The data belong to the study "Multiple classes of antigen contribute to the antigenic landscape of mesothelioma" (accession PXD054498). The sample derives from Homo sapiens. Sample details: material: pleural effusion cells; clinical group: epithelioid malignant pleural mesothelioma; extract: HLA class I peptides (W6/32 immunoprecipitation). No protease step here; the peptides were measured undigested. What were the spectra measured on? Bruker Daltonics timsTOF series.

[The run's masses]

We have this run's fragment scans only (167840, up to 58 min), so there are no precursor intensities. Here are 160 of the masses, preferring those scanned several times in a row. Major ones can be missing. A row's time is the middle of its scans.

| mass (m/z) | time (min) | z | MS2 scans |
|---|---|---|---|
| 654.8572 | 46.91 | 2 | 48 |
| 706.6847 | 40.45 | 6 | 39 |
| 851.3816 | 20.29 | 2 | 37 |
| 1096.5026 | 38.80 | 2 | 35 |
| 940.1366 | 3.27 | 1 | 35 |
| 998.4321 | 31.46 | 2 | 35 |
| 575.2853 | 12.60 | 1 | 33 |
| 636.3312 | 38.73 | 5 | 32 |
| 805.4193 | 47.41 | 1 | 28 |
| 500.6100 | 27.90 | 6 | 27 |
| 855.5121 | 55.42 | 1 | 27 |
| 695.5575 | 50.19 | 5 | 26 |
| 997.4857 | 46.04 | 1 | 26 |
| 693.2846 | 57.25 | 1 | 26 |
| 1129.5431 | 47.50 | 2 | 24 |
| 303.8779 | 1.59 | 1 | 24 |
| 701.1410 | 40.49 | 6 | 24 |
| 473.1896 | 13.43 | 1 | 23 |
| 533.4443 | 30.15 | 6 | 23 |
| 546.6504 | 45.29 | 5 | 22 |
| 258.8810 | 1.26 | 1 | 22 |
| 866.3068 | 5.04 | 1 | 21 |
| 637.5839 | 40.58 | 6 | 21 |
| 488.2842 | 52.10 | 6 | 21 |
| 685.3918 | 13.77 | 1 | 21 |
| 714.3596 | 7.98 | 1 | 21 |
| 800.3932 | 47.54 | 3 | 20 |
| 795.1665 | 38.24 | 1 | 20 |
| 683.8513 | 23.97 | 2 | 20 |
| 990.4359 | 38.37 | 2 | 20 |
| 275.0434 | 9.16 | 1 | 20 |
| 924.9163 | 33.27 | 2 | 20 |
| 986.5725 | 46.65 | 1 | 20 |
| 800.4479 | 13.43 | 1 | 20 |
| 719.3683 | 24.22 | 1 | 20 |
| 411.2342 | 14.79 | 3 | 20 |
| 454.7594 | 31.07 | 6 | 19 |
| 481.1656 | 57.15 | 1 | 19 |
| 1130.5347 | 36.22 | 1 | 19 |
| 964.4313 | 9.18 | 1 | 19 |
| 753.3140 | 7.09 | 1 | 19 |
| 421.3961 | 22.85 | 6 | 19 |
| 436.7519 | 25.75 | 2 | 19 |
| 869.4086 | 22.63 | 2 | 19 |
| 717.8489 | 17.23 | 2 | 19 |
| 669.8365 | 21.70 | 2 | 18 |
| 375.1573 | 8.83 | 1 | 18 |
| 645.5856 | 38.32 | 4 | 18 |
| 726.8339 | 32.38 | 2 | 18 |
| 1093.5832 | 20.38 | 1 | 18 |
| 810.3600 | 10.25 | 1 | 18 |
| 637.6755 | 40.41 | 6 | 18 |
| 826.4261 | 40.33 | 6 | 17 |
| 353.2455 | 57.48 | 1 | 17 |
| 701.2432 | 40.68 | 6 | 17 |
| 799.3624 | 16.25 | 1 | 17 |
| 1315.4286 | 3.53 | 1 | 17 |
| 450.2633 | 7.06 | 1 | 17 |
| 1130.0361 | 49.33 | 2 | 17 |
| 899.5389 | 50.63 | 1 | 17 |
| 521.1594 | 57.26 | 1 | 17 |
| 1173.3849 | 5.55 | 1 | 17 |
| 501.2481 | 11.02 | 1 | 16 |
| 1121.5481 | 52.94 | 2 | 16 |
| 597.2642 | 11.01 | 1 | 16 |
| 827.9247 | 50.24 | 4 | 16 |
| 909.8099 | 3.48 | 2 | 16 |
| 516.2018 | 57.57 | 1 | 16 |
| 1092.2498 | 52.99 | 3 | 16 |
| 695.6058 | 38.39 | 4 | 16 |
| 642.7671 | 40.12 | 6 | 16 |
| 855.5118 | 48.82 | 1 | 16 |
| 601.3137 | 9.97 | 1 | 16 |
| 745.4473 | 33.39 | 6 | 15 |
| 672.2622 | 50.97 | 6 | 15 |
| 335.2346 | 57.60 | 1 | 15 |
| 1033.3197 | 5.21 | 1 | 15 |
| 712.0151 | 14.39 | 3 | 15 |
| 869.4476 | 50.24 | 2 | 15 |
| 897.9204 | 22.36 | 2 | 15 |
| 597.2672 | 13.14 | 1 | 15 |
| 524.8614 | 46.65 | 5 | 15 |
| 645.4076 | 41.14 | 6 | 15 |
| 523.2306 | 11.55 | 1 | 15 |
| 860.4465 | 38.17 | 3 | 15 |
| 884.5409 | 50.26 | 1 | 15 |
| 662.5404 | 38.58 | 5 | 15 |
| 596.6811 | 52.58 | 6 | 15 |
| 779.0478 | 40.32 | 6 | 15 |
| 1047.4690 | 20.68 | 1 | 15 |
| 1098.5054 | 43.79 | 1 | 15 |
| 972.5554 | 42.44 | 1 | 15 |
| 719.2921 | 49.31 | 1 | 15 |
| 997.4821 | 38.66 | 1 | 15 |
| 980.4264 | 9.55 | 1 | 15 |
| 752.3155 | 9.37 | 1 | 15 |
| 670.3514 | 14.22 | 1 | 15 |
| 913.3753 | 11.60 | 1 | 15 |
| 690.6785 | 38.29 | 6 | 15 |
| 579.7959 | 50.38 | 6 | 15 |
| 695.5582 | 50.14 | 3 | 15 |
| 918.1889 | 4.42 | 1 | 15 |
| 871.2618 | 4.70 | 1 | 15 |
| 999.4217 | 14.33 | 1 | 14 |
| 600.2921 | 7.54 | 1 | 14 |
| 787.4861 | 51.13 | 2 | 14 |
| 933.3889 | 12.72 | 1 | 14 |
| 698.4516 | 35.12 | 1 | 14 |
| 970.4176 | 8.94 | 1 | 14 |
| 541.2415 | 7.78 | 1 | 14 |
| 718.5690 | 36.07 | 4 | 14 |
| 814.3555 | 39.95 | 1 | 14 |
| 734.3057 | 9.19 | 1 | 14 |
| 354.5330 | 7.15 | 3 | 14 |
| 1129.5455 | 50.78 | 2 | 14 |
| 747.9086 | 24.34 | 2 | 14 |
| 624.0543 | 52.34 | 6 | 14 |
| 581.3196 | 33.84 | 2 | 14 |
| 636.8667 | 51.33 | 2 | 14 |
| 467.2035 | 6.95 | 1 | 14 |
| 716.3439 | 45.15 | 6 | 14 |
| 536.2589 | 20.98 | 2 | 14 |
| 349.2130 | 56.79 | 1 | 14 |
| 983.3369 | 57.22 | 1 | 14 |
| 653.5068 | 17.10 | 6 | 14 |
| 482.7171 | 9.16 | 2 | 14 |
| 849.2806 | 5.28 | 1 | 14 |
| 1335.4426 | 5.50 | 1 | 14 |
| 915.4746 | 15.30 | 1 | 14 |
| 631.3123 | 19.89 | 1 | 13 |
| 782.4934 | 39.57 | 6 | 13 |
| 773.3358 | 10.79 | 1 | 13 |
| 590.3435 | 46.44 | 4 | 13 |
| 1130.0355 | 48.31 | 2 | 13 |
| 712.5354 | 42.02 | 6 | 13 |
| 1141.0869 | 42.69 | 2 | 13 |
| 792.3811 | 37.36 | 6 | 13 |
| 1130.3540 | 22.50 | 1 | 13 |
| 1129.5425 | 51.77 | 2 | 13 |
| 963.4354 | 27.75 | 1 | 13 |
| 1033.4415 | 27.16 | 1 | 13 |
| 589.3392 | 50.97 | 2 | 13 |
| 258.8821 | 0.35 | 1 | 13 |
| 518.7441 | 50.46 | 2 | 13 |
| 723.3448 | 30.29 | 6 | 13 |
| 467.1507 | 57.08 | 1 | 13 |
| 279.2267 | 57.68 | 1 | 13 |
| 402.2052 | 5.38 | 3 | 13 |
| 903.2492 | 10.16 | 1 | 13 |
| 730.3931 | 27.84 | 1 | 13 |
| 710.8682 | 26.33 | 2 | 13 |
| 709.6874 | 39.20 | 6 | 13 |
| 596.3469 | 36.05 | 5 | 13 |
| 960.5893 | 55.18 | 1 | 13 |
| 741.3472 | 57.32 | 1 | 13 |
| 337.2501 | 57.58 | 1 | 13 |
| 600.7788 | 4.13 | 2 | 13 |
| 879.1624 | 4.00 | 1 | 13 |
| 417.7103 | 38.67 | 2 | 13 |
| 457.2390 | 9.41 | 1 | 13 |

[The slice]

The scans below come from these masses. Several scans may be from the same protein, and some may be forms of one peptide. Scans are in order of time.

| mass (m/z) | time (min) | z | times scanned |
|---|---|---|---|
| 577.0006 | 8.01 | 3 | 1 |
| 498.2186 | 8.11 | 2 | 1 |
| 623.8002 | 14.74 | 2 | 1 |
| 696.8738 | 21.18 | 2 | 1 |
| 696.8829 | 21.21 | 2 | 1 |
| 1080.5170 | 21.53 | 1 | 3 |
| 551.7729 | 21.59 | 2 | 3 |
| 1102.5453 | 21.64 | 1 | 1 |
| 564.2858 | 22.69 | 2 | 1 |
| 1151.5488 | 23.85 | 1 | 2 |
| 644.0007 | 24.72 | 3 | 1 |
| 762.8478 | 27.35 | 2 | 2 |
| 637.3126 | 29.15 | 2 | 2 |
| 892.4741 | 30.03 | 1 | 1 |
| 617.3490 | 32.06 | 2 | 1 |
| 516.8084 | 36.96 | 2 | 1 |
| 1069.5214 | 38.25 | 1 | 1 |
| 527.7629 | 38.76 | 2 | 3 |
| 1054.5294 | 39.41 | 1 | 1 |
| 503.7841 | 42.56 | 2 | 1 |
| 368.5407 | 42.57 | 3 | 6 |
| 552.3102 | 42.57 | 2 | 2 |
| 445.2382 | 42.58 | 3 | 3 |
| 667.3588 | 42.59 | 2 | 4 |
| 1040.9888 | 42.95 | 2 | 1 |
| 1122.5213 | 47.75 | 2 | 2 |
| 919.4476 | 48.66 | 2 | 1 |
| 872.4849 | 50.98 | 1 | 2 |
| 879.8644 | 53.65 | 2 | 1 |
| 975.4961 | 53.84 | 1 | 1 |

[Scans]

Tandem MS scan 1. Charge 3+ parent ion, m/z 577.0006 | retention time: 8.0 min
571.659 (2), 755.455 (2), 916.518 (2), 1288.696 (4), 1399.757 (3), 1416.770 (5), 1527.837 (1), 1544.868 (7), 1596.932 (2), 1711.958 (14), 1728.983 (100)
Fragment annotation: y_8 (916.518), y_12 (1416.770), y_13 (1544.868), b_13++ (755.455), b_14 (1596.932), y_12-NH3 (1399.757), y_13-NH3 (1527.837), precursor (1728.983)
Likeliest peptide: AIKKKDELERVAKSN
Match probability: 90%
Protein: Small ribosomal subunit protein uS7 (RPS5, P46782)

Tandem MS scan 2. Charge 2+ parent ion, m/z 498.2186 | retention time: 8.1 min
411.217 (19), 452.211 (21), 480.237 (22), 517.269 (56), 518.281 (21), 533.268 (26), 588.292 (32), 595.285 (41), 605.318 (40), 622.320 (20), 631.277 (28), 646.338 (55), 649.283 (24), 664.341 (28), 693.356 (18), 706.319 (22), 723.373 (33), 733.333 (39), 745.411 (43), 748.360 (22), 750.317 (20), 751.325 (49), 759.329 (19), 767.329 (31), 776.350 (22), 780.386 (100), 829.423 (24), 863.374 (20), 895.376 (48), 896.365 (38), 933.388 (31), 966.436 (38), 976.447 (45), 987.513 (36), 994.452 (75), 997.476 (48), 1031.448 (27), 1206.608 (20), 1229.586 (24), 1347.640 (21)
Fragment annotation: nothing assigned
Likeliest peptide: no peptide assigned

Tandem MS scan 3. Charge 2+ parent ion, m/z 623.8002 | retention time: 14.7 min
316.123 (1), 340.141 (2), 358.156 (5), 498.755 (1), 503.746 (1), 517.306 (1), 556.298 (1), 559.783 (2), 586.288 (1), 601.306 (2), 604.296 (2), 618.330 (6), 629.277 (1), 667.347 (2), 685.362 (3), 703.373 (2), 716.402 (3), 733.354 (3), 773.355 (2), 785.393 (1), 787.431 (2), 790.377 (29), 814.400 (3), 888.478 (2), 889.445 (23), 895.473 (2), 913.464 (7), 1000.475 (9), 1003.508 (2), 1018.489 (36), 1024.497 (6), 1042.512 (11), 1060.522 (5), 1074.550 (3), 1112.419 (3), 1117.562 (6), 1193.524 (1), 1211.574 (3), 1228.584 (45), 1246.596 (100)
Fragment annotation: y_4 (618.330), y_5 (733.354), y_6 (790.377), y_7 (889.445), y_8 (1018.489), y_9 (1117.562), b_3 (358.156), b_6 (629.277), b_8 (913.464), b_9 (1042.512), y_2-H2O (316.123), y_4-NH3 (601.306), y_6-NH3 (773.355), y_8-H2O (1000.475), b_3-H2O (340.141), b_8-H2O (895.473), b_9-H2O (1024.497), precursor (1246.596)
Likeliest peptide: EVEVGDRKEW
Match probability: 99%
Protein: Butyrophilin subfamily 3 member A3 (BTN3A3, O00478) (or a close relative)

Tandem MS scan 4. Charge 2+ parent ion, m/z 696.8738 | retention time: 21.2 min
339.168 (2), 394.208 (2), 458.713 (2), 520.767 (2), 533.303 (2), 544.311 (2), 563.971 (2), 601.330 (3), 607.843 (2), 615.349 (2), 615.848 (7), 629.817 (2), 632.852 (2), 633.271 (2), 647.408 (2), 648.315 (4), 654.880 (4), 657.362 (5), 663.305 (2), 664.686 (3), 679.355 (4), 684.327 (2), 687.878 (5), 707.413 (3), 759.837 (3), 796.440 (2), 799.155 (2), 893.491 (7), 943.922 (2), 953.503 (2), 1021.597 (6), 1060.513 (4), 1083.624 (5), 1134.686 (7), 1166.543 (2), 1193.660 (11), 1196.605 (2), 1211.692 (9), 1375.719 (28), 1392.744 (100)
Fragment annotation: y_5 (707.413), y_6 (893.491), y_7 (1021.597), y_8 (1134.686), b_8 (1083.624), b_9 (1211.692), b_7-NH3 (953.503), b_8-H2O++ (533.303), b_9-H2O (1193.660), precursor-H2O++ (687.878), precursor (1392.744)
Likeliest peptide: EELKWRKIQY
Match probability: 90%
Protein: Butyrophilin subfamily 3 member A3 (BTN3A3, O00478)

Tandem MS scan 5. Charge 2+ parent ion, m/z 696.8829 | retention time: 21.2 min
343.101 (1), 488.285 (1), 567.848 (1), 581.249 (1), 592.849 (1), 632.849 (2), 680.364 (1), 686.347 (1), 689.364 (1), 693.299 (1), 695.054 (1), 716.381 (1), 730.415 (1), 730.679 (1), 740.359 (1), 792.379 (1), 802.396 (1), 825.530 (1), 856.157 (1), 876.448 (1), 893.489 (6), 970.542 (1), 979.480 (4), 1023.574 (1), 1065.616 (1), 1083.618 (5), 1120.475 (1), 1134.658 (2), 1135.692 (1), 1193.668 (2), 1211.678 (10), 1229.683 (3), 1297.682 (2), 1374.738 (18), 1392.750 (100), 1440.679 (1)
The same precursor as scan 4 and at about the same time. Recurring here: that scan's b_8, b_9 and y_6.
Fragment annotation: y_6 (893.489), y_8 (1134.658), y_8++ (567.848), b_5 (686.347), b_7 (970.542), b_8 (1083.618), b_9 (1211.678), y_6-NH3 (876.448), b_8-H2O (1065.616), b_9-H2O (1193.668), precursor (1392.750)
Likeliest peptide: EELKWRKIQY
Match probability: 99%
Protein: Butyrophilin subfamily 3 member A3 (BTN3A3, O00478)

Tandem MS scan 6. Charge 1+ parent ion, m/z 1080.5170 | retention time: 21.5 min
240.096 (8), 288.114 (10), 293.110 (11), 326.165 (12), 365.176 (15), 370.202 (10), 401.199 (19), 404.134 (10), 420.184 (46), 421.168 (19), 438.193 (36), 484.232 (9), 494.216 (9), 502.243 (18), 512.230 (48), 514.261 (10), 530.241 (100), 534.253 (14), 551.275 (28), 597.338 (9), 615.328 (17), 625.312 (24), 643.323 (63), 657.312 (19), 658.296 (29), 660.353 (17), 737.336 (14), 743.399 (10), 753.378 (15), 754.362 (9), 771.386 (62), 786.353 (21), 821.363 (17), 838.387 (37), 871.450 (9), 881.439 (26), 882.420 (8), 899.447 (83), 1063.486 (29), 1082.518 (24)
Fragment annotation: y_3 (438.193), y_4 (551.275), y_6 (737.336), y_7 (838.387), b_4 (401.199), b_5 (530.241), b_6 (643.323), b_7 (771.386), b_8 (899.447), y_3-H2O (420.184), y_4-NH3 (534.253), y_7-NH3 (821.363), b_5-H2O (512.230), b_6-H2O (625.312), b_7-H2O (753.378), b_7-NH3 (754.362), b_8-H2O (881.439), b_8-NH3 (882.420), a_5 (502.243), a_6 (615.328), a_8 (871.450), precursor-NH3 (1063.486), int TGE (288.114), int IQQ (370.202)
Likeliest peptide: EITGEIQQY
Match probability: 99%
Protein: Son of sevenless homolog 2 (SOS2, Q07890) (or a close relative)

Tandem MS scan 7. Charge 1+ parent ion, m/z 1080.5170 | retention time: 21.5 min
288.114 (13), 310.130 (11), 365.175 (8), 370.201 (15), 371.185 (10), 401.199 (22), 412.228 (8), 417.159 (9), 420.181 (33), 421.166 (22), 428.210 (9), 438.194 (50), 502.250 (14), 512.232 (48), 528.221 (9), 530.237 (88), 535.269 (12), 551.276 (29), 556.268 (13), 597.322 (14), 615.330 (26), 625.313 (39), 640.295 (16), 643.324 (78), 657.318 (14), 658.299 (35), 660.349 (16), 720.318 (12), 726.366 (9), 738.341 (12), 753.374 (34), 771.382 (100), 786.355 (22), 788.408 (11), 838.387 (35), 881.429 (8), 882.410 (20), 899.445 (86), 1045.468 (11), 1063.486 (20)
Same precursor as scan 6 and at about the same time. Recurring here: scan 6's b_4, b_5, b_6, b_7, b_8, y_3, y_4 and y_7.
Fragment annotation: y_3 (438.194), y_4 (551.276), y_7 (838.387), b_4 (401.199), b_5 (530.237), b_6 (643.324), b_7 (771.382), b_8 (899.445), y_3-H2O (420.181), y_6-NH3 (720.318), b_5-H2O (512.232), b_6-H2O (625.313), b_7-H2O (753.374), b_8-H2O (881.429), b_8-NH3 (882.410), a_5 (502.250), a_6 (615.330), precursor-NH3 (1063.486), int TGE (288.114), int IQQ (370.201), int EIQ (371.185), int GEIQ (428.210)
Likeliest peptide: EITGEIQQY
Match probability: 99%
Protein: Son of sevenless homolog 2 (SOS2, Q07890) (or a close relative)

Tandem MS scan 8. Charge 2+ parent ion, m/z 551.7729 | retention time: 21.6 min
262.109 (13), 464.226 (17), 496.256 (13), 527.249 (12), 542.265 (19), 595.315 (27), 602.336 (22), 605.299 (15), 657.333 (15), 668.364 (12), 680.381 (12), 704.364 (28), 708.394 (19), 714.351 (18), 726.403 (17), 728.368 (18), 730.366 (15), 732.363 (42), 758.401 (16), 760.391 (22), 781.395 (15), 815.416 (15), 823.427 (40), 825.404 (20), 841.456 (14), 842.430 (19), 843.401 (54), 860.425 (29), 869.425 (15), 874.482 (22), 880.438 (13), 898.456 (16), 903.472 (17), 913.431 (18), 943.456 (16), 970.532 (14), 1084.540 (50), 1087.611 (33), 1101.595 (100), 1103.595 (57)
Fragment annotation: y_2 (262.109), y_6 (732.363), y_7 (860.425), b_6 (726.403), b_7 (841.456), b_8 (898.456), y_6-H2O (714.351), y_7-H2O (842.430), y_7-NH3 (843.401), b_5-H2O (595.315), b_6-H2O (708.394), b_7-H2O (823.427), b_8-H2O (880.438)
Likeliest peptide: EIQKNIDGW
Match probability: 99%
Protein: Son of sevenless homolog 2 (SOS2, Q07890) (or a close relative)

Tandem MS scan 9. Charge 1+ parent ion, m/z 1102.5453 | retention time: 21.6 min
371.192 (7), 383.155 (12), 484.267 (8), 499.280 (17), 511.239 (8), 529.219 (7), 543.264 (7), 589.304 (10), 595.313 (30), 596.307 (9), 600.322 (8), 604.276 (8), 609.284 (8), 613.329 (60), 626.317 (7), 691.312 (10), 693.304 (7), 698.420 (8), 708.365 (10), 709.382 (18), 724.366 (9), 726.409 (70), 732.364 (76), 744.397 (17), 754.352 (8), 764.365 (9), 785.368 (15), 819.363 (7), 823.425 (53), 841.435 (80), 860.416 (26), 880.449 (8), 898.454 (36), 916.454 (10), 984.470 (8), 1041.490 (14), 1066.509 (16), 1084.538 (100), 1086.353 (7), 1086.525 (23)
Same neutral mass as scan 8, at another charge and at about the same time. The peaks in common include that scan's b_6, b_8, y_6 and y_7.
Fragment annotation: y_5 (604.276), y_6 (732.364), y_7 (860.416), b_3 (371.192), b_4 (499.280), b_5 (613.329), b_6 (726.409), b_7 (841.435), b_8 (898.454), b_5-H2O (595.313), b_5-NH3 (596.307), b_6-NH3 (709.382), b_7-H2O (823.425), b_8-H2O (880.449), a_6 (698.420), precursor-H2O (1084.538)
Likeliest peptide: EIQKNIDGW
Match probability: 99%
Protein: Son of sevenless homolog 2 (SOS2, Q07890) (or a close relative)

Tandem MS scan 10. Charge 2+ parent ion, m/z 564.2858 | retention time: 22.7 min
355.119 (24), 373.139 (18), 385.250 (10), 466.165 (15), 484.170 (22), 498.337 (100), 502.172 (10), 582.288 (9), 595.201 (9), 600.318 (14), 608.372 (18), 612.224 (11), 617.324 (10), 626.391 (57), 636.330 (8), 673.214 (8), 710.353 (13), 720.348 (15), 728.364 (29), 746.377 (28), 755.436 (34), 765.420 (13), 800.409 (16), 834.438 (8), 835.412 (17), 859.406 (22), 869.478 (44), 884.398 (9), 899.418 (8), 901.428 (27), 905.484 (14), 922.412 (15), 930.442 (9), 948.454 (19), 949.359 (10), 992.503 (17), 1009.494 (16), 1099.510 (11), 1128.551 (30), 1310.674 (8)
Fragment annotation: y_4 (498.337), y_5 (626.391), y_6 (755.436), y_7 (869.478), b_3 (373.139), b_4 (502.172), b_3-H2O (355.119), b_4-H2O (484.170), b_5-H2O (612.224)
Likeliest peptide: EENEQPLRL
Match probability: 99%
Protein: Son of sevenless homolog 2 (SOS2, Q07890)

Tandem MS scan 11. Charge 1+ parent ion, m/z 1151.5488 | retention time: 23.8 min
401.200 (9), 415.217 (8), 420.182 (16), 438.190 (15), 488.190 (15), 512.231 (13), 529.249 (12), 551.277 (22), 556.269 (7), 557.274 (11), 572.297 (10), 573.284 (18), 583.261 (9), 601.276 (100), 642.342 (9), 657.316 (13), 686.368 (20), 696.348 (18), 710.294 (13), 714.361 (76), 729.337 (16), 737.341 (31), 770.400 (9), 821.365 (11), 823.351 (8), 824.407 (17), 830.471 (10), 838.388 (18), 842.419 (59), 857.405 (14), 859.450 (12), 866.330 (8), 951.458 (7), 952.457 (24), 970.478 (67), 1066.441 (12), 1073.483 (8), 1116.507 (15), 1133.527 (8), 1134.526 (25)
Against scan 6, this peptide measures about 71.03 Da heavier. The peaks in common include scan 6's y_3, y_4, y_6 and y_7. Shifted by that mass: that scan's b_5 to 601.276 (b_6 here), b_6 to 714.361 (b_7 here), b_7 to 842.419 (b_8 here), b_8 to 970.478 (b_9 here).
Fragment annotation: y_3 (438.190), y_4 (551.277), y_6 (737.341), y_7 (838.388), b_4 (415.217), b_6 (601.276), b_7 (714.361), b_8 (842.419), b_9 (970.478), y_3-H2O (420.182), y_7-NH3 (821.365), b_6-H2O (583.261), b_7-H2O (696.348), b_8-H2O (824.407), b_9-H2O (952.457), a_6 (573.284), a_7 (686.368), precursor-H2O (1133.527), precursor-NH3 (1134.526), int EITG (401.200)
Likeliest peptide: AEITGEIQQY
Match probability: 99%
Protein: Son of sevenless homolog 2 (SOS2, Q07890) (or a close relative)

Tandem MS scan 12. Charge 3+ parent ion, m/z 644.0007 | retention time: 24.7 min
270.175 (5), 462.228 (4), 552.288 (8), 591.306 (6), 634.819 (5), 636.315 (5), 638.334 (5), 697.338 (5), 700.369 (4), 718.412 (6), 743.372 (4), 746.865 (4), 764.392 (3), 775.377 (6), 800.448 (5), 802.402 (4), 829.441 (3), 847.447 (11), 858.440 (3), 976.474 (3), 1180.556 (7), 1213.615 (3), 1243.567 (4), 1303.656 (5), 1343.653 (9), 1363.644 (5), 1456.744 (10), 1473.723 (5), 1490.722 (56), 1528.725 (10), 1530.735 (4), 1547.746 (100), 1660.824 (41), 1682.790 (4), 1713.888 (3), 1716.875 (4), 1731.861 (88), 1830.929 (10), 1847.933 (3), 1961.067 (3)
Fragment annotation: y_3 (462.228), y_5 (718.412), y_9 (1180.556), y_12++ (697.338), y_13 (1490.722), y_14 (1547.746), y_15 (1660.824), y_16 (1731.861), y_17 (1830.929), precursor-NH3+++ (638.334)
Likeliest peptide: VVALGPGGVSMDEKKKEW
Match probability: 99%
Protein: Surfeit locus protein 4 (SURF4, O15260)

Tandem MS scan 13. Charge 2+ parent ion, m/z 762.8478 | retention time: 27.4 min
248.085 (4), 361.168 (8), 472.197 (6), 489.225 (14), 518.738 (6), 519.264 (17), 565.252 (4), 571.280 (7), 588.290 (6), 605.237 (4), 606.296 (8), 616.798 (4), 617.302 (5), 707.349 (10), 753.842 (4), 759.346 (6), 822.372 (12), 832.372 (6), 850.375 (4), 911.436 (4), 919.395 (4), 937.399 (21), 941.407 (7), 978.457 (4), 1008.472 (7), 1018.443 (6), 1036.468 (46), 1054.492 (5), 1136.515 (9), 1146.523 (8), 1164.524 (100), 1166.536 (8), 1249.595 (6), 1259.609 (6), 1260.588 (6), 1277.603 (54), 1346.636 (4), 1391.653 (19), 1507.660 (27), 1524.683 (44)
Fragment annotation: y_2 (248.085), y_3 (361.168), y_4 (489.225), y_5 (588.290), y_8 (919.395), b_4 (519.264), b_5 (606.296), b_6 (707.349), b_7 (822.372), b_8 (937.399), b_9 (1036.468), b_9++ (518.738), b_10 (1164.524), b_11 (1277.603), b_12 (1391.653), y_4-NH3 (472.197), b_9-H2O (1018.443), b_10-H2O (1146.523), b_11-H2O (1259.609), b_11-NH3 (1260.588), a_9 (1008.472), a_10 (1136.515), a_11 (1249.595), precursor-H2O++ (753.842), precursor (1524.683)
Likeliest peptide: FGKWSTDDVQIND
Match probability: 99%
Protein: Small ribosomal subunit protein uS7 (RPS5, P46782)

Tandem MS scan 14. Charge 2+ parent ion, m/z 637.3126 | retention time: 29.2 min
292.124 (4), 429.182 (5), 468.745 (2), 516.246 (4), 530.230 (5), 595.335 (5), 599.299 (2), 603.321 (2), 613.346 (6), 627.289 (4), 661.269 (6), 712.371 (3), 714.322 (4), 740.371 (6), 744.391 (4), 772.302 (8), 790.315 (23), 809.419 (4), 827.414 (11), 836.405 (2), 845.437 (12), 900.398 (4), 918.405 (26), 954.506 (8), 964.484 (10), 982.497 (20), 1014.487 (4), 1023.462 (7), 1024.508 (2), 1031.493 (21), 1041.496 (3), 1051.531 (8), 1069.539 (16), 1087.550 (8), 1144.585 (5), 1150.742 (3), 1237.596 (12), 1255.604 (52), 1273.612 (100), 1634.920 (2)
Fragment annotation: y_2 (292.124), y_3 (429.182), y_4 (530.230), y_5 (661.269), y_6 (790.315), y_7 (918.405), y_8 (1031.493), y_8++ (516.246), y_9 (1144.585), b_5 (613.346), b_6 (744.391), b_7 (845.437), b_8 (982.497), b_9 (1069.539), y_6-H2O (772.302), y_7-H2O (900.398), y_8-NH3 (1014.487), b_5-H2O (595.335), b_7-H2O (827.414), b_8-H2O (964.484), b_9-H2O (1051.531), a_8 (954.506), precursor (1273.612)
Likeliest peptide: EILKEMTHSW
Match probability: 99%
Protein: AF4/FMR2 family member 1 (AFF1, P51825) (or a close relative)

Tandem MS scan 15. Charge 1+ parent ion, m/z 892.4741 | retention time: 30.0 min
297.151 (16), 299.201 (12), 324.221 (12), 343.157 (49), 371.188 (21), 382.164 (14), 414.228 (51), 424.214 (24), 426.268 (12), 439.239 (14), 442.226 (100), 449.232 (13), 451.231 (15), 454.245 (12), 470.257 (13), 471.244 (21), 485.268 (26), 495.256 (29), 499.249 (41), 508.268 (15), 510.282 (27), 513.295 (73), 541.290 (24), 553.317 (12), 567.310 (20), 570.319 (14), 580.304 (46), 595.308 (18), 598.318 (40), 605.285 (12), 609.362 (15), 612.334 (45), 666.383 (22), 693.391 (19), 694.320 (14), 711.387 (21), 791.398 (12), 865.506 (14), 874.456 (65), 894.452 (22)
Fragment annotation: y_4 (451.231), y_5 (508.268), y_7 (694.320), b_5 (442.226), b_6 (541.290), b_7 (598.318), b_8 (711.387), y_6-H2O (605.285), b_5-H2O (424.214), b_7-H2O (580.304), b_8-H2O (693.391), a_5 (414.228), a_6 (513.295), a_7 (570.319), precursor-H2O (874.456), int VADG (343.157)
Likeliest peptide: VVADGVGLY
Match probability: 99%
Protein: Butyrophilin subfamily 3 member A3 (BTN3A3, O00478) (or a close relative)

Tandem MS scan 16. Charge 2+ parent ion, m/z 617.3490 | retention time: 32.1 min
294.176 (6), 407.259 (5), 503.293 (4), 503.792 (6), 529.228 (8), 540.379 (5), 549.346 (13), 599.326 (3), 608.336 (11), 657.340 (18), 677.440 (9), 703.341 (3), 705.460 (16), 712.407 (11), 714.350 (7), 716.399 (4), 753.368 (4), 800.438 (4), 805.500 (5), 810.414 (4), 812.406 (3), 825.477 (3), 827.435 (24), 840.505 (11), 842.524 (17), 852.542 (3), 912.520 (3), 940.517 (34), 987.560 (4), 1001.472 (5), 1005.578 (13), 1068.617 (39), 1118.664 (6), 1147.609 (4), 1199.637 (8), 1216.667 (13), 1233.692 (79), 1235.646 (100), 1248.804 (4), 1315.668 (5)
Fragment annotation: y_2 (294.176), y_3 (407.259), y_6 (705.460), y_7 (842.524), y_8 (1005.578), y_8++ (503.293), y_9 (1118.664), b_6 (714.350), b_7 (827.435), b_8 (940.517), b_9 (1068.617), b_7-NH3 (810.414), a_8 (912.520), precursor (1233.692)
Likeliest peptide: DLYHKGLLKF
Match probability: 99%
Protein: Cytoplasmic dynein 1 light intermediate chain 1 (DYNC1LI1, Q9Y6G9) (or a close relative)

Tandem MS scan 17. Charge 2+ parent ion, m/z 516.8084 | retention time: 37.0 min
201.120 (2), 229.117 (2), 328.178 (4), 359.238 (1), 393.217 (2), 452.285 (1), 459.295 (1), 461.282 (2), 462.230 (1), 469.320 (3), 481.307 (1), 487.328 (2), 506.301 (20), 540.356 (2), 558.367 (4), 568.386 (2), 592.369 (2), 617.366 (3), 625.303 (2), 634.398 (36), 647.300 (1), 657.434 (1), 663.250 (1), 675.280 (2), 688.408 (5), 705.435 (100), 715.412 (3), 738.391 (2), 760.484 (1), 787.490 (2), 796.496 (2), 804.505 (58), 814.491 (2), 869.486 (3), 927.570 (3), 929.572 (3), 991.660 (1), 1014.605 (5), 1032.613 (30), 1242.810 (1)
Fragment annotation: y_3 (393.217), y_4 (506.301), y_5 (634.398), y_6 (705.435), y_7 (804.505), y_8++ (459.295), b_2 (229.117), b_3 (328.178), b_7 (796.496), y_5-NH3 (617.366), y_6-NH3 (688.408), y_7-NH3 (787.490), a_2 (201.120), precursor (1032.613), int AKLR (469.320)
Likeliest peptide: DLVAKLRAF
Match probability: 99%
Protein: T-complex protein 1 subunit alpha (TCP1, P17987)

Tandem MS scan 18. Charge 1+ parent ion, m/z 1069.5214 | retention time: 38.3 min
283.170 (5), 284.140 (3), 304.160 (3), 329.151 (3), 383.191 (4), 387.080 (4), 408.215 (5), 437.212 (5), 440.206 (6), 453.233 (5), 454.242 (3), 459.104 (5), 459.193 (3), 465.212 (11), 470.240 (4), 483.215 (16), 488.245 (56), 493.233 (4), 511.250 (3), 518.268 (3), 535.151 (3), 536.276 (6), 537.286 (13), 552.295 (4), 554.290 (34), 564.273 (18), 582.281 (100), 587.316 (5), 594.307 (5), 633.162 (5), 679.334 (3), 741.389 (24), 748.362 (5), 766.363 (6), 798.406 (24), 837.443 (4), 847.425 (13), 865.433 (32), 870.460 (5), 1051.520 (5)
Fragment annotation: y_2 (304.160), y_4 (488.245), y_5 (587.316), y_7 (741.389), y_8 (798.406), b_6 (483.215), b_7 (582.281), b_8 (679.334), b_9 (766.363), b_10 (865.433), y_4-H2O (470.240), b_7-H2O (564.273), b_9-H2O (748.362), b_10-H2O (847.425), a_7 (554.290), a_10 (837.443), precursor-H2O (1051.520)
Likeliest peptide: EAAGPGVPSVW
Match probability: 99%
Protein: RNA exonuclease 1 homolog (REXO1, Q8N1G1)

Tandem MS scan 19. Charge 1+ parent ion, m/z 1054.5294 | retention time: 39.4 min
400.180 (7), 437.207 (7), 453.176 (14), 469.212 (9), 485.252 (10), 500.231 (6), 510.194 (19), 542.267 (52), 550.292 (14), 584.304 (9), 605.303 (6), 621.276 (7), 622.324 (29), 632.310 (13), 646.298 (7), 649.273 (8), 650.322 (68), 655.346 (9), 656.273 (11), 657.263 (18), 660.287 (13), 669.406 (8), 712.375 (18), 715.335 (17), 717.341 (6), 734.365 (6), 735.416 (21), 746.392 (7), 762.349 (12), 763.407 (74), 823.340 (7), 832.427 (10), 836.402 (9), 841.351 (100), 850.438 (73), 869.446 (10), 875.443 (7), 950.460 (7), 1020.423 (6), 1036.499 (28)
Fragment annotation: y_4 (542.267), y_5 (655.346), y_6 (712.375), b_4 (400.180), b_6 (650.322), b_7 (763.407), b_8 (850.438), b_6-H2O (632.310), b_8-H2O (832.427), a_6 (622.324), a_7 (735.416), int EGIH (437.207)
Likeliest peptide: NVEGIHLSW
Match probability: 99%
Protein: Host cell factor 2 (HCFC2, Q9Y5Z7)
Another precursor seems to contribute: DVPSFGPACY [z=1] - y_4 (453.176), y_5 (510.194), y_6 (657.263), y_8 (841.351)

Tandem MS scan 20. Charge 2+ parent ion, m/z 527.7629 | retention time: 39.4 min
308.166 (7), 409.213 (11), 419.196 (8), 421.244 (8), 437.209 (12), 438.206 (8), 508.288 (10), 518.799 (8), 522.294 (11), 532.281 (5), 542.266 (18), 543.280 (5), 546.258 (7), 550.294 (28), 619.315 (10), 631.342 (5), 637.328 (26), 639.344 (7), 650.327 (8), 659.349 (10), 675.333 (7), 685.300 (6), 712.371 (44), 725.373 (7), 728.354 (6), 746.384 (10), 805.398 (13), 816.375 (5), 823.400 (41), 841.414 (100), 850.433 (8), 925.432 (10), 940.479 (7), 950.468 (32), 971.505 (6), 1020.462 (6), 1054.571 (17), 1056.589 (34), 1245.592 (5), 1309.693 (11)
The same neutral mass as scan 19, in a different charge state and at about the same time. Recurring here: scan 19's b_8, y_4 and y_6.
Fragment annotation: y_4 (542.266), y_6 (712.371), y_7 (841.414), y_8 (940.479), b_8 (850.433), y_7-H2O (823.400), int GIH (308.166), int EGIH (437.209)
Likeliest peptide: NVEGIHLSW
Match probability: 99%
Protein: Host cell factor 2 (HCFC2, Q9Y5Z7)

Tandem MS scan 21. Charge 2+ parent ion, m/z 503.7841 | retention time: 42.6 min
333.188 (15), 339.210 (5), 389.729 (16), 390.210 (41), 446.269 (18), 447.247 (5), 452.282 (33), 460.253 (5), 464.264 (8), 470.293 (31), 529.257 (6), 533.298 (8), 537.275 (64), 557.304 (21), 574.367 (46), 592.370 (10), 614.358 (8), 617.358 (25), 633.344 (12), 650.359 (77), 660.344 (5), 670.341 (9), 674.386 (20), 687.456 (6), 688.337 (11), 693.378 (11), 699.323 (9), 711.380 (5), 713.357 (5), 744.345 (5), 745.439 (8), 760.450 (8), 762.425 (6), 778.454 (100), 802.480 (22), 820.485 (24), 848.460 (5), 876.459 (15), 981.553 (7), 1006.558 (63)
Fragment annotation: y_2 (333.188), y_3 (390.210), y_4 (537.275), y_5 (650.359), y_6 (778.454), y_6++ (389.729), y_7++ (446.269), b_4 (470.293), b_5 (617.358), b_6 (674.386), b_7 (802.480), b_4-H2O (452.282), precursor (1006.558)
Likeliest peptide: DIKLFGKW
Match probability: 99%
Protein: Small ribosomal subunit protein uS7 (RPS5, P46782)

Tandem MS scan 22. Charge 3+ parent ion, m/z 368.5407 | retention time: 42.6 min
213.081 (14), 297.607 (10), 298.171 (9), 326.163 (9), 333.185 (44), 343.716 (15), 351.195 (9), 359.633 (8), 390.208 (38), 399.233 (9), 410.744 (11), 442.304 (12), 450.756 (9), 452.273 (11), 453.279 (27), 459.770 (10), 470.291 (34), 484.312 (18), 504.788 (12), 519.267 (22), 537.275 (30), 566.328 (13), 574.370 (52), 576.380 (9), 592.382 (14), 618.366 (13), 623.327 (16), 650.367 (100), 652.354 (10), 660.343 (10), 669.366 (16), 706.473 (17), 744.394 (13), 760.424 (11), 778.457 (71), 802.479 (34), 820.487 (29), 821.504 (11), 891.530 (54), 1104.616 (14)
Compared with scan 21, the neutral mass is about 97.05 Da heavier. Recurring here: scan 21's y_2, y_3, y_4, y_5 and y_6.
Fragment annotation: y_2 (333.185), y_3 (390.208), y_4 (537.275), y_5 (650.367), y_6 (778.457), y_7 (891.530), b_2 (213.081), b_3 (326.163), y_4-H2O (519.267), a_3 (298.171), int DIKL (470.291)
Likeliest peptide: PDIKLFGKW
Match probability: 99%
Protein: Small ribosomal subunit protein uS7 (RPS5, P46782)

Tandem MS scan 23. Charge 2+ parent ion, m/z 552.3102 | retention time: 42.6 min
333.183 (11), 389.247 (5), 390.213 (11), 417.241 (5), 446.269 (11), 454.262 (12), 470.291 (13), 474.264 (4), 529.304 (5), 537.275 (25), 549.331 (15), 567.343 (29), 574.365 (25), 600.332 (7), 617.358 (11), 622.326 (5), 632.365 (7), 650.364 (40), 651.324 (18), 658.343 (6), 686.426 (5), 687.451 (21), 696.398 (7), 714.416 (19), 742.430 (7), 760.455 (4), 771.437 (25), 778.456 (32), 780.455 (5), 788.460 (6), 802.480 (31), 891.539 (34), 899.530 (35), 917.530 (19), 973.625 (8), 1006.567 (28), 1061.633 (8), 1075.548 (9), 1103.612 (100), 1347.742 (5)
Same neutral mass as scan 22, in a different charge state and at about the same time. The peaks in common include that scan's y_2, y_3, y_4, y_5, y_6 and y_7.
Fragment annotation: y_2 (333.183), y_3 (390.213), y_4 (537.275), y_5 (650.364), y_6 (778.456), y_7 (891.539), y_7++ (446.269), y_8 (1006.567), b_4 (454.262), b_5 (567.343), b_6 (714.416), b_7 (771.437), b_8 (899.530), b_5-H2O (549.331), b_6-H2O (696.398), a_6 (686.426), precursor (1103.612), int KLF (389.247), int DIKL (470.291)
Likeliest peptide: PDIKLFGKW
Match probability: 99%
Protein: Small ribosomal subunit protein uS7 (RPS5, P46782)

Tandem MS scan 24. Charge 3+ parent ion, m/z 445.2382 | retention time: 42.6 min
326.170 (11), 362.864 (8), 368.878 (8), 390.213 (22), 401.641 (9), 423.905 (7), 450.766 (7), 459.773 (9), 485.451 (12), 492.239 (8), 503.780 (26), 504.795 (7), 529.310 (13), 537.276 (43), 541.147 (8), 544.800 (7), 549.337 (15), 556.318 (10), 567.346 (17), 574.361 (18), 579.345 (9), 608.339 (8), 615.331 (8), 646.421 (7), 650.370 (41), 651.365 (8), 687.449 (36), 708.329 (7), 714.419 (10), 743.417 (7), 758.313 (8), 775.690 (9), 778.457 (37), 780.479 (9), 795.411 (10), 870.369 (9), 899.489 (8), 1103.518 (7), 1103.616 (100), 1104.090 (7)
Relative to scan 23, this peptide measures about 230.09 Da heavier. The peaks in common include that scan's y_3, y_4, y_5 and y_6.
Fragment annotation: y_3 (390.213), y_4 (537.276), y_5 (650.370), y_6 (778.457), y_8++ (503.780), y_9 (1103.616), b_10-H2O++ (556.318), int PDI (326.170), int PDIKL (567.346), int PDIKLF (714.419), y_5 M+1 (651.365)
Likeliest peptide: ETPDIKLFGKW
Match probability: 99%
Protein: Small ribosomal subunit protein uS7 (RPS5, P46782)

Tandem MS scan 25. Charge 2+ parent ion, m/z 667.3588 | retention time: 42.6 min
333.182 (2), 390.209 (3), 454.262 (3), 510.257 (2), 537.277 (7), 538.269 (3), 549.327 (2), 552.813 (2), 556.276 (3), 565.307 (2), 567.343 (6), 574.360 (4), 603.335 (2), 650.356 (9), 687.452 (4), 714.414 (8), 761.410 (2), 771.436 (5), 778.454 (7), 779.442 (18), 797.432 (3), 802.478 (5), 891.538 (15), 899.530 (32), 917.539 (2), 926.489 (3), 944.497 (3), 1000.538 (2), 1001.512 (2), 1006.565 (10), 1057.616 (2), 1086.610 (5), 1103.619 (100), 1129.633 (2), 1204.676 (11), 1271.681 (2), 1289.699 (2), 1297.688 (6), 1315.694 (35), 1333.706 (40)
Same neutral mass as scan 24, at another charge and at about the same time. Recurring here: scan 24's y_3, y_4, y_5, y_6 and y_9.
Fragment annotation: y_2 (333.182), y_3 (390.209), y_4 (537.277), y_5 (650.356), y_6 (778.454), y_7 (891.538), y_8 (1006.565), y_9 (1103.619), y_10 (1204.676), b_7 (797.432), b_8 (944.497), b_9 (1001.512), b_10 (1129.633), b_10++ (565.307), y_6-NH3 (761.410), y_9-NH3 (1086.610), b_7-H2O (779.442), b_8-H2O (926.489), precursor (1333.706), int PDIK (454.262), int PDIKL (567.343), int PDIKLF (714.414)
Likeliest peptide: ETPDIKLFGKW
Match probability: 99%
Protein: Small ribosomal subunit protein uS7 (RPS5, P46782)

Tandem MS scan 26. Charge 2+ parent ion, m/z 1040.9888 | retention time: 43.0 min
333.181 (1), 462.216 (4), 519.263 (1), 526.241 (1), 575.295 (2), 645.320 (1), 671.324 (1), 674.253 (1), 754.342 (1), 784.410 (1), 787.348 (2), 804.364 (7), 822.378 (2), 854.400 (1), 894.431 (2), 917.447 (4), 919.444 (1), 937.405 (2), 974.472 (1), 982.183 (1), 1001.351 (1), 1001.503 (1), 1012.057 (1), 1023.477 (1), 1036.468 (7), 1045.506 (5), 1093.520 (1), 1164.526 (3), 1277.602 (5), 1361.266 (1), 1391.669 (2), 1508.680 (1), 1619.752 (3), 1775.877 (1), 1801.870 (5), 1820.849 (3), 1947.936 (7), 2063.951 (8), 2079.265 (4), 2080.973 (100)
Relative to scan 13, the neutral mass is about 556.28 Da heavier. Recurring here: scan 13's b_4, b_7, b_8, b_9, b_10, b_11 and b_12. Shifted by that mass: that scan's y_2 to 804.364 (y_7 here), y_3 to 917.447 (y_8 here), y_4 to 1045.506 (y_9 here).
Fragment annotation: y_4 (462.216), y_5 (575.295), y_7 (804.364), y_8 (917.447), y_9 (1045.506), b_3 (333.181), b_4 (519.263), b_7 (822.378), b_8 (937.405), b_9 (1036.468), b_10 (1164.526), b_11 (1277.602), b_12 (1391.669), b_14 (1619.752), b_17 (1947.936), b_17++ (974.472), y_7-NH3 (787.348), b_16-H2O (1801.870), precursor (2080.973)
Likeliest peptide: FGKWSTDDVQINDISLQD
Match probability: 99%
Protein: Small ribosomal subunit protein uS7 (RPS5, P46782)

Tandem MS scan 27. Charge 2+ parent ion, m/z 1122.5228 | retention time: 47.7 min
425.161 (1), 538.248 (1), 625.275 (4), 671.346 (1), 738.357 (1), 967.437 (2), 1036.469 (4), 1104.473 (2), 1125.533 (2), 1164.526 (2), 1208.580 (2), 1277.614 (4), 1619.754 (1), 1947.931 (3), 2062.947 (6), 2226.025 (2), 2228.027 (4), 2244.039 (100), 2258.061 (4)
Compared with scan 26, the neutral mass is about 163.07 Da heavier. The peaks in common include scan 26's b_9, b_10, b_11, b_14 and b_17. Moved by the same mass: that scan's y_4 to 625.275 (y_5 here), y_5 to 738.357 (y_6 here), y_7 to 967.437 (y_8 here), y_9 to 1208.580 (y_10 here).
Fragment annotation: y_3 (425.161), y_4 (538.248), y_5 (625.275), y_6 (738.357), y_8 (967.437), y_10 (1208.580), b_9 (1036.469), b_10 (1164.526), b_11 (1277.614), b_14 (1619.754), b_17 (1947.931), b_18 (2062.947), precursor (2244.039)
Likeliest peptide: FGKWSTDDVQINDISLQDY
Match probability: 99%
Protein: Small ribosomal subunit protein uS7 (RPS5, P46782)

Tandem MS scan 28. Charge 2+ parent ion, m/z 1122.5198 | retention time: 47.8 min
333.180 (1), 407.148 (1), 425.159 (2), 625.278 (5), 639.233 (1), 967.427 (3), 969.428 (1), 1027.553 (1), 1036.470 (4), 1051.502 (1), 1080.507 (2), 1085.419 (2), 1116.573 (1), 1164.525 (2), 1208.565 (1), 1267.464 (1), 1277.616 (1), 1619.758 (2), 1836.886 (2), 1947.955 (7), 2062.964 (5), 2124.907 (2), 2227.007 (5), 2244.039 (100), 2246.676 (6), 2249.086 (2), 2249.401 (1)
Same precursor as scan 27 and at about the same time. Recurring here: scan 27's b_11, b_14, b_17, b_18, y_3, y_5, y_8 and y_10.
Fragment annotation: y_3 (425.159), y_5 (625.278), y_8 (967.427), y_9 (1080.507), y_10 (1208.565), b_3 (333.180), b_9 (1036.470), b_10 (1164.525), b_11 (1277.616), b_14 (1619.758), b_17 (1947.955), b_18 (2062.964), y_3-H2O (407.148), precursor (2244.039)
Likeliest peptide: FGKWSTDDVQINDISLQDY
Match probability: 90%
Protein: Small ribosomal subunit protein uS7 (RPS5, P46782)

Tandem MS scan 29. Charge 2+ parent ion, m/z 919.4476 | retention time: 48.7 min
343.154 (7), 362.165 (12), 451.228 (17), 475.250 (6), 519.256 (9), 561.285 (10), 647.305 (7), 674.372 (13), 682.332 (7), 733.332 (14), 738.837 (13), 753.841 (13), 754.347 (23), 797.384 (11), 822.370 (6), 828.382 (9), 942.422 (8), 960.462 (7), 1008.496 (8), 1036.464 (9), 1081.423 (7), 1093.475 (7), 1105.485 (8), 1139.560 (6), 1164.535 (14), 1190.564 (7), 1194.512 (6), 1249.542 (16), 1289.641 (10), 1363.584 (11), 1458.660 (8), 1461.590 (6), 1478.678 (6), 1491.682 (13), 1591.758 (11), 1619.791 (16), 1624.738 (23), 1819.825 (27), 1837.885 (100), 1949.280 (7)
Compared with scan 26, the neutral mass is about 243.08 Da lighter. Recurring here: that scan's b_4, b_7, b_9 and b_10. Shifted by that mass: that scan's y_7 to 561.285 (y_5 here), y_8 to 674.372 (y_6 here).
Fragment annotation: y_5 (561.285), y_6 (674.372), b_4 (519.256), b_7 (822.370), b_9 (1036.464), b_10 (1164.535), b_13++ (753.841), b_14 (1619.791), a_14 (1591.758), precursor (1837.885), b_13++ M+1 (754.347)
Likeliest peptide: FGKWSTDDVQINDISL
Match probability: 90%
Protein: Small ribosomal subunit protein uS7 (RPS5, P46782)
Another precursor seems to contribute: DVFLNGSYNDYVREF [z=2] - b_3 (362.165), y_3 (451.228), b_4 (475.250), y_6 (828.382), y_7 (942.422), y_8 (1105.485), y_10 (1249.542), y_11 (1363.584)

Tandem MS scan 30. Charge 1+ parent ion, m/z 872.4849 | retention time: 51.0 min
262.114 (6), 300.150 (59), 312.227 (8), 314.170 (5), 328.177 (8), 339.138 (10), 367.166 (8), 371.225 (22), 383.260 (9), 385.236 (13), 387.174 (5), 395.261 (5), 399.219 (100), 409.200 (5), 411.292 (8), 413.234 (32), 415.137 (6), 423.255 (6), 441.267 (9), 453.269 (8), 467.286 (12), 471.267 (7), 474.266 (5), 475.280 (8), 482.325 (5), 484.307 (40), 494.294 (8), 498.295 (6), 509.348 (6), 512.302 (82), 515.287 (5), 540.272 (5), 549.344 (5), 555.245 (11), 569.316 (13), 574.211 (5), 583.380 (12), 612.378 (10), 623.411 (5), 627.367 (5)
Fragment annotation: y_2 (262.114), y_4 (474.266), b_3 (300.150), b_4 (399.219), b_5 (512.302), b_5-H2O (494.294), a_4 (371.225), a_5 (484.307), int VVL (312.227), int EVV (328.177), int VVLV (411.292), int EVVL (441.267)
Likeliest peptide: AEVVLVGW
Match probability: 90%
Alternatives: LDIGIVGW (5%)
Protein: Protein orai-3 (ORAI3, Q9BRQ5)

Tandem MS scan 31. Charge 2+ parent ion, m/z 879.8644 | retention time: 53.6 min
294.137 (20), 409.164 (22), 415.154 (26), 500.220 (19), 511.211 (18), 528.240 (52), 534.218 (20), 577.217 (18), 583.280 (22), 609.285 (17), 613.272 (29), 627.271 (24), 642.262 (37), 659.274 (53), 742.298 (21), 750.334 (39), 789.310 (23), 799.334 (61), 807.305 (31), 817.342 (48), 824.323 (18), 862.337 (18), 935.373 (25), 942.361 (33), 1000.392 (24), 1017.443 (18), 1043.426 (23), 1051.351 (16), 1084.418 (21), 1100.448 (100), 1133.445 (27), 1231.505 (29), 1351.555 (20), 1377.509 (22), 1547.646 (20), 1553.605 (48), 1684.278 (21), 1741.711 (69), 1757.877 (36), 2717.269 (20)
Fragment annotation: y_2 (294.137), y_3 (409.164), y_5 (627.271), y_6 (742.298), y_8 (942.361), y_9 (1043.426), y_10 (1100.448), y_11 (1231.505), b_4 (415.154), b_5 (528.240), b_6 (659.274), b_8 (817.342), b_10 (1017.443), b_5-NH3 (511.211), b_6-NH3 (642.262), b_8-H2O (799.334), b_10-NH3 (1000.392)
Likeliest peptide: GQNDLMGTAEDFADQF
Match probability: 99%
Protein: Surfeit locus protein 4 (SURF4, O15260)

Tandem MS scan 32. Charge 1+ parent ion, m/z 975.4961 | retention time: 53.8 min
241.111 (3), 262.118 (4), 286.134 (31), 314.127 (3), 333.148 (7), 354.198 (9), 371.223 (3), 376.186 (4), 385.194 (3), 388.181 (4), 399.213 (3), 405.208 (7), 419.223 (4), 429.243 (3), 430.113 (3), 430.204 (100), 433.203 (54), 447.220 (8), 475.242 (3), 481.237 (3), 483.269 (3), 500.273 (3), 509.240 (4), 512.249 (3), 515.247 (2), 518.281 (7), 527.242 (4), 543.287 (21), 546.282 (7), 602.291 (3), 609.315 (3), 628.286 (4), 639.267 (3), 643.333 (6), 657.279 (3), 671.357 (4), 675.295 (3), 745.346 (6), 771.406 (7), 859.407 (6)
Fragment annotation: y_2 (262.118), y_3 (333.148), y_4 (430.204), y_5 (543.287), b_3 (286.134), b_4 (433.203), b_5 (546.282), b_6 (643.333), b_8 (771.406), a_4 (405.208), int FIPA (429.243)
Likeliest peptide: DAVFIPAGW
Match probability: 99%
Protein: Cytoplasmic dynein 1 light intermediate chain 1 (DYNC1LI1, Q9Y6G9) (or a close relative)

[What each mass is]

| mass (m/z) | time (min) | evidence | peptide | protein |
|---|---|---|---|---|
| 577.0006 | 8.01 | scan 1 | AIKKKDELERVAKSN | RPS5 |
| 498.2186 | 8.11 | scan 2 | unknown | - |
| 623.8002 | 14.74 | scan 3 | EVEVGDRKEW | BTN3A3 (or a close relative) |
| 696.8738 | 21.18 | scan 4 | EELKWRKIQY | BTN3A3 |
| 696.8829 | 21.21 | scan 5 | EELKWRKIQY | BTN3A3 |
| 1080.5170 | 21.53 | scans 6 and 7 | EITGEIQQY | SOS2 (or a close relative) |
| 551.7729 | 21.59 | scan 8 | EIQKNIDGW | SOS2 (or a close relative) |
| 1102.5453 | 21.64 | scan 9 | EIQKNIDGW | SOS2 (or a close relative) |
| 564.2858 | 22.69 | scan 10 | EENEQPLRL | SOS2 |
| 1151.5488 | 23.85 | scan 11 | AEITGEIQQY | SOS2 (or a close relative) |
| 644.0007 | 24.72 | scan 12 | VVALGPGGVSMDEKKKEW | SURF4 |
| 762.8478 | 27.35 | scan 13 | FGKWSTDDVQIND | RPS5 |
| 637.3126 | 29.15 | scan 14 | EILKEMTHSW | AFF1 (or a close relative) |
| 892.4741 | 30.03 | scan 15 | VVADGVGLY | BTN3A3 (or a close relative) |
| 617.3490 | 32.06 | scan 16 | DLYHKGLLKF | DYNC1LI1 (or a close relative) |
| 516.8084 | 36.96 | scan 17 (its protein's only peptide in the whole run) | DLVAKLRAF | TCP1 (rests on one peptide) |
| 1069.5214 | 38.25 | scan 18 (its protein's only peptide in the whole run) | EAAGPGVPSVW | REXO1 (rests on one peptide) |
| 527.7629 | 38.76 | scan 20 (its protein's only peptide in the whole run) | NVEGIHLSW | HCFC2 (rests on one peptide) |
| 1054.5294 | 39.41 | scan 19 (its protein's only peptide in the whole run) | NVEGIHLSW | HCFC2 (rests on one peptide) |
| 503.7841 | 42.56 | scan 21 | DIKLFGKW | RPS5 |
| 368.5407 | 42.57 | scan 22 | PDIKLFGKW | RPS5 |
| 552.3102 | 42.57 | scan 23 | PDIKLFGKW | RPS5 |
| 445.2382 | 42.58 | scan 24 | ETPDIKLFGKW | RPS5 |
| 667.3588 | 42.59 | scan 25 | ETPDIKLFGKW | RPS5 |
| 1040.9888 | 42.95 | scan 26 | FGKWSTDDVQINDISLQD | RPS5 |
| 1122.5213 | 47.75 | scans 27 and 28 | FGKWSTDDVQINDISLQDY | RPS5 |
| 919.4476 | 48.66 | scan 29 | FGKWSTDDVQINDISL | RPS5 |
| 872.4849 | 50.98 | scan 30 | AEVVLVGW | ORAI3 |
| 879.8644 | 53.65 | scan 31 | GQNDLMGTAEDFADQF | SURF4 |
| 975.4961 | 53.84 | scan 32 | DAVFIPAGW | DYNC1LI1 (or a close relative) |

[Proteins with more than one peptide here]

- Scans 1, 13, 21, 22, 23, 24, 25, 26, 27, 28 and 29: 8 peptides of Small ribosomal subunit protein uS7 (RPS5, P46782). These scans cover residues 13-38 and 189-203 of its 204 residues.
- Scans 3, 4, 5 and 15: 3 peptides of Butyrophilin subfamily 3 member A3 (BTN3A3, O00478). These scans cover residues 194-202, 310-319 and 398-407 of its 584 residues. 2 of the peptides could also come from a close relative.
- Scans 6, 7, 8, 9, 10 and 11: 4 peptides of Son of sevenless homolog 2 (SOS2, Q07890). These scans cover residues 422-430, 559-567 and 963-972 of its 1332 residues. 3 of the peptides could also come from a close relative.
- Scans 12 and 31: 2 peptides of Surfeit locus protein 4 (SURF4, O15260). These scans cover residues 2-17 and 252-269 of its 269 residues.
- Scans 16 and 32: 2 peptides of Cytoplasmic dynein 1 light intermediate chain 1 (DYNC1LI1, Q9Y6G9). These scans cover residues 125-134 and 319-327 of its 523 residues. Each could also come from a close relative.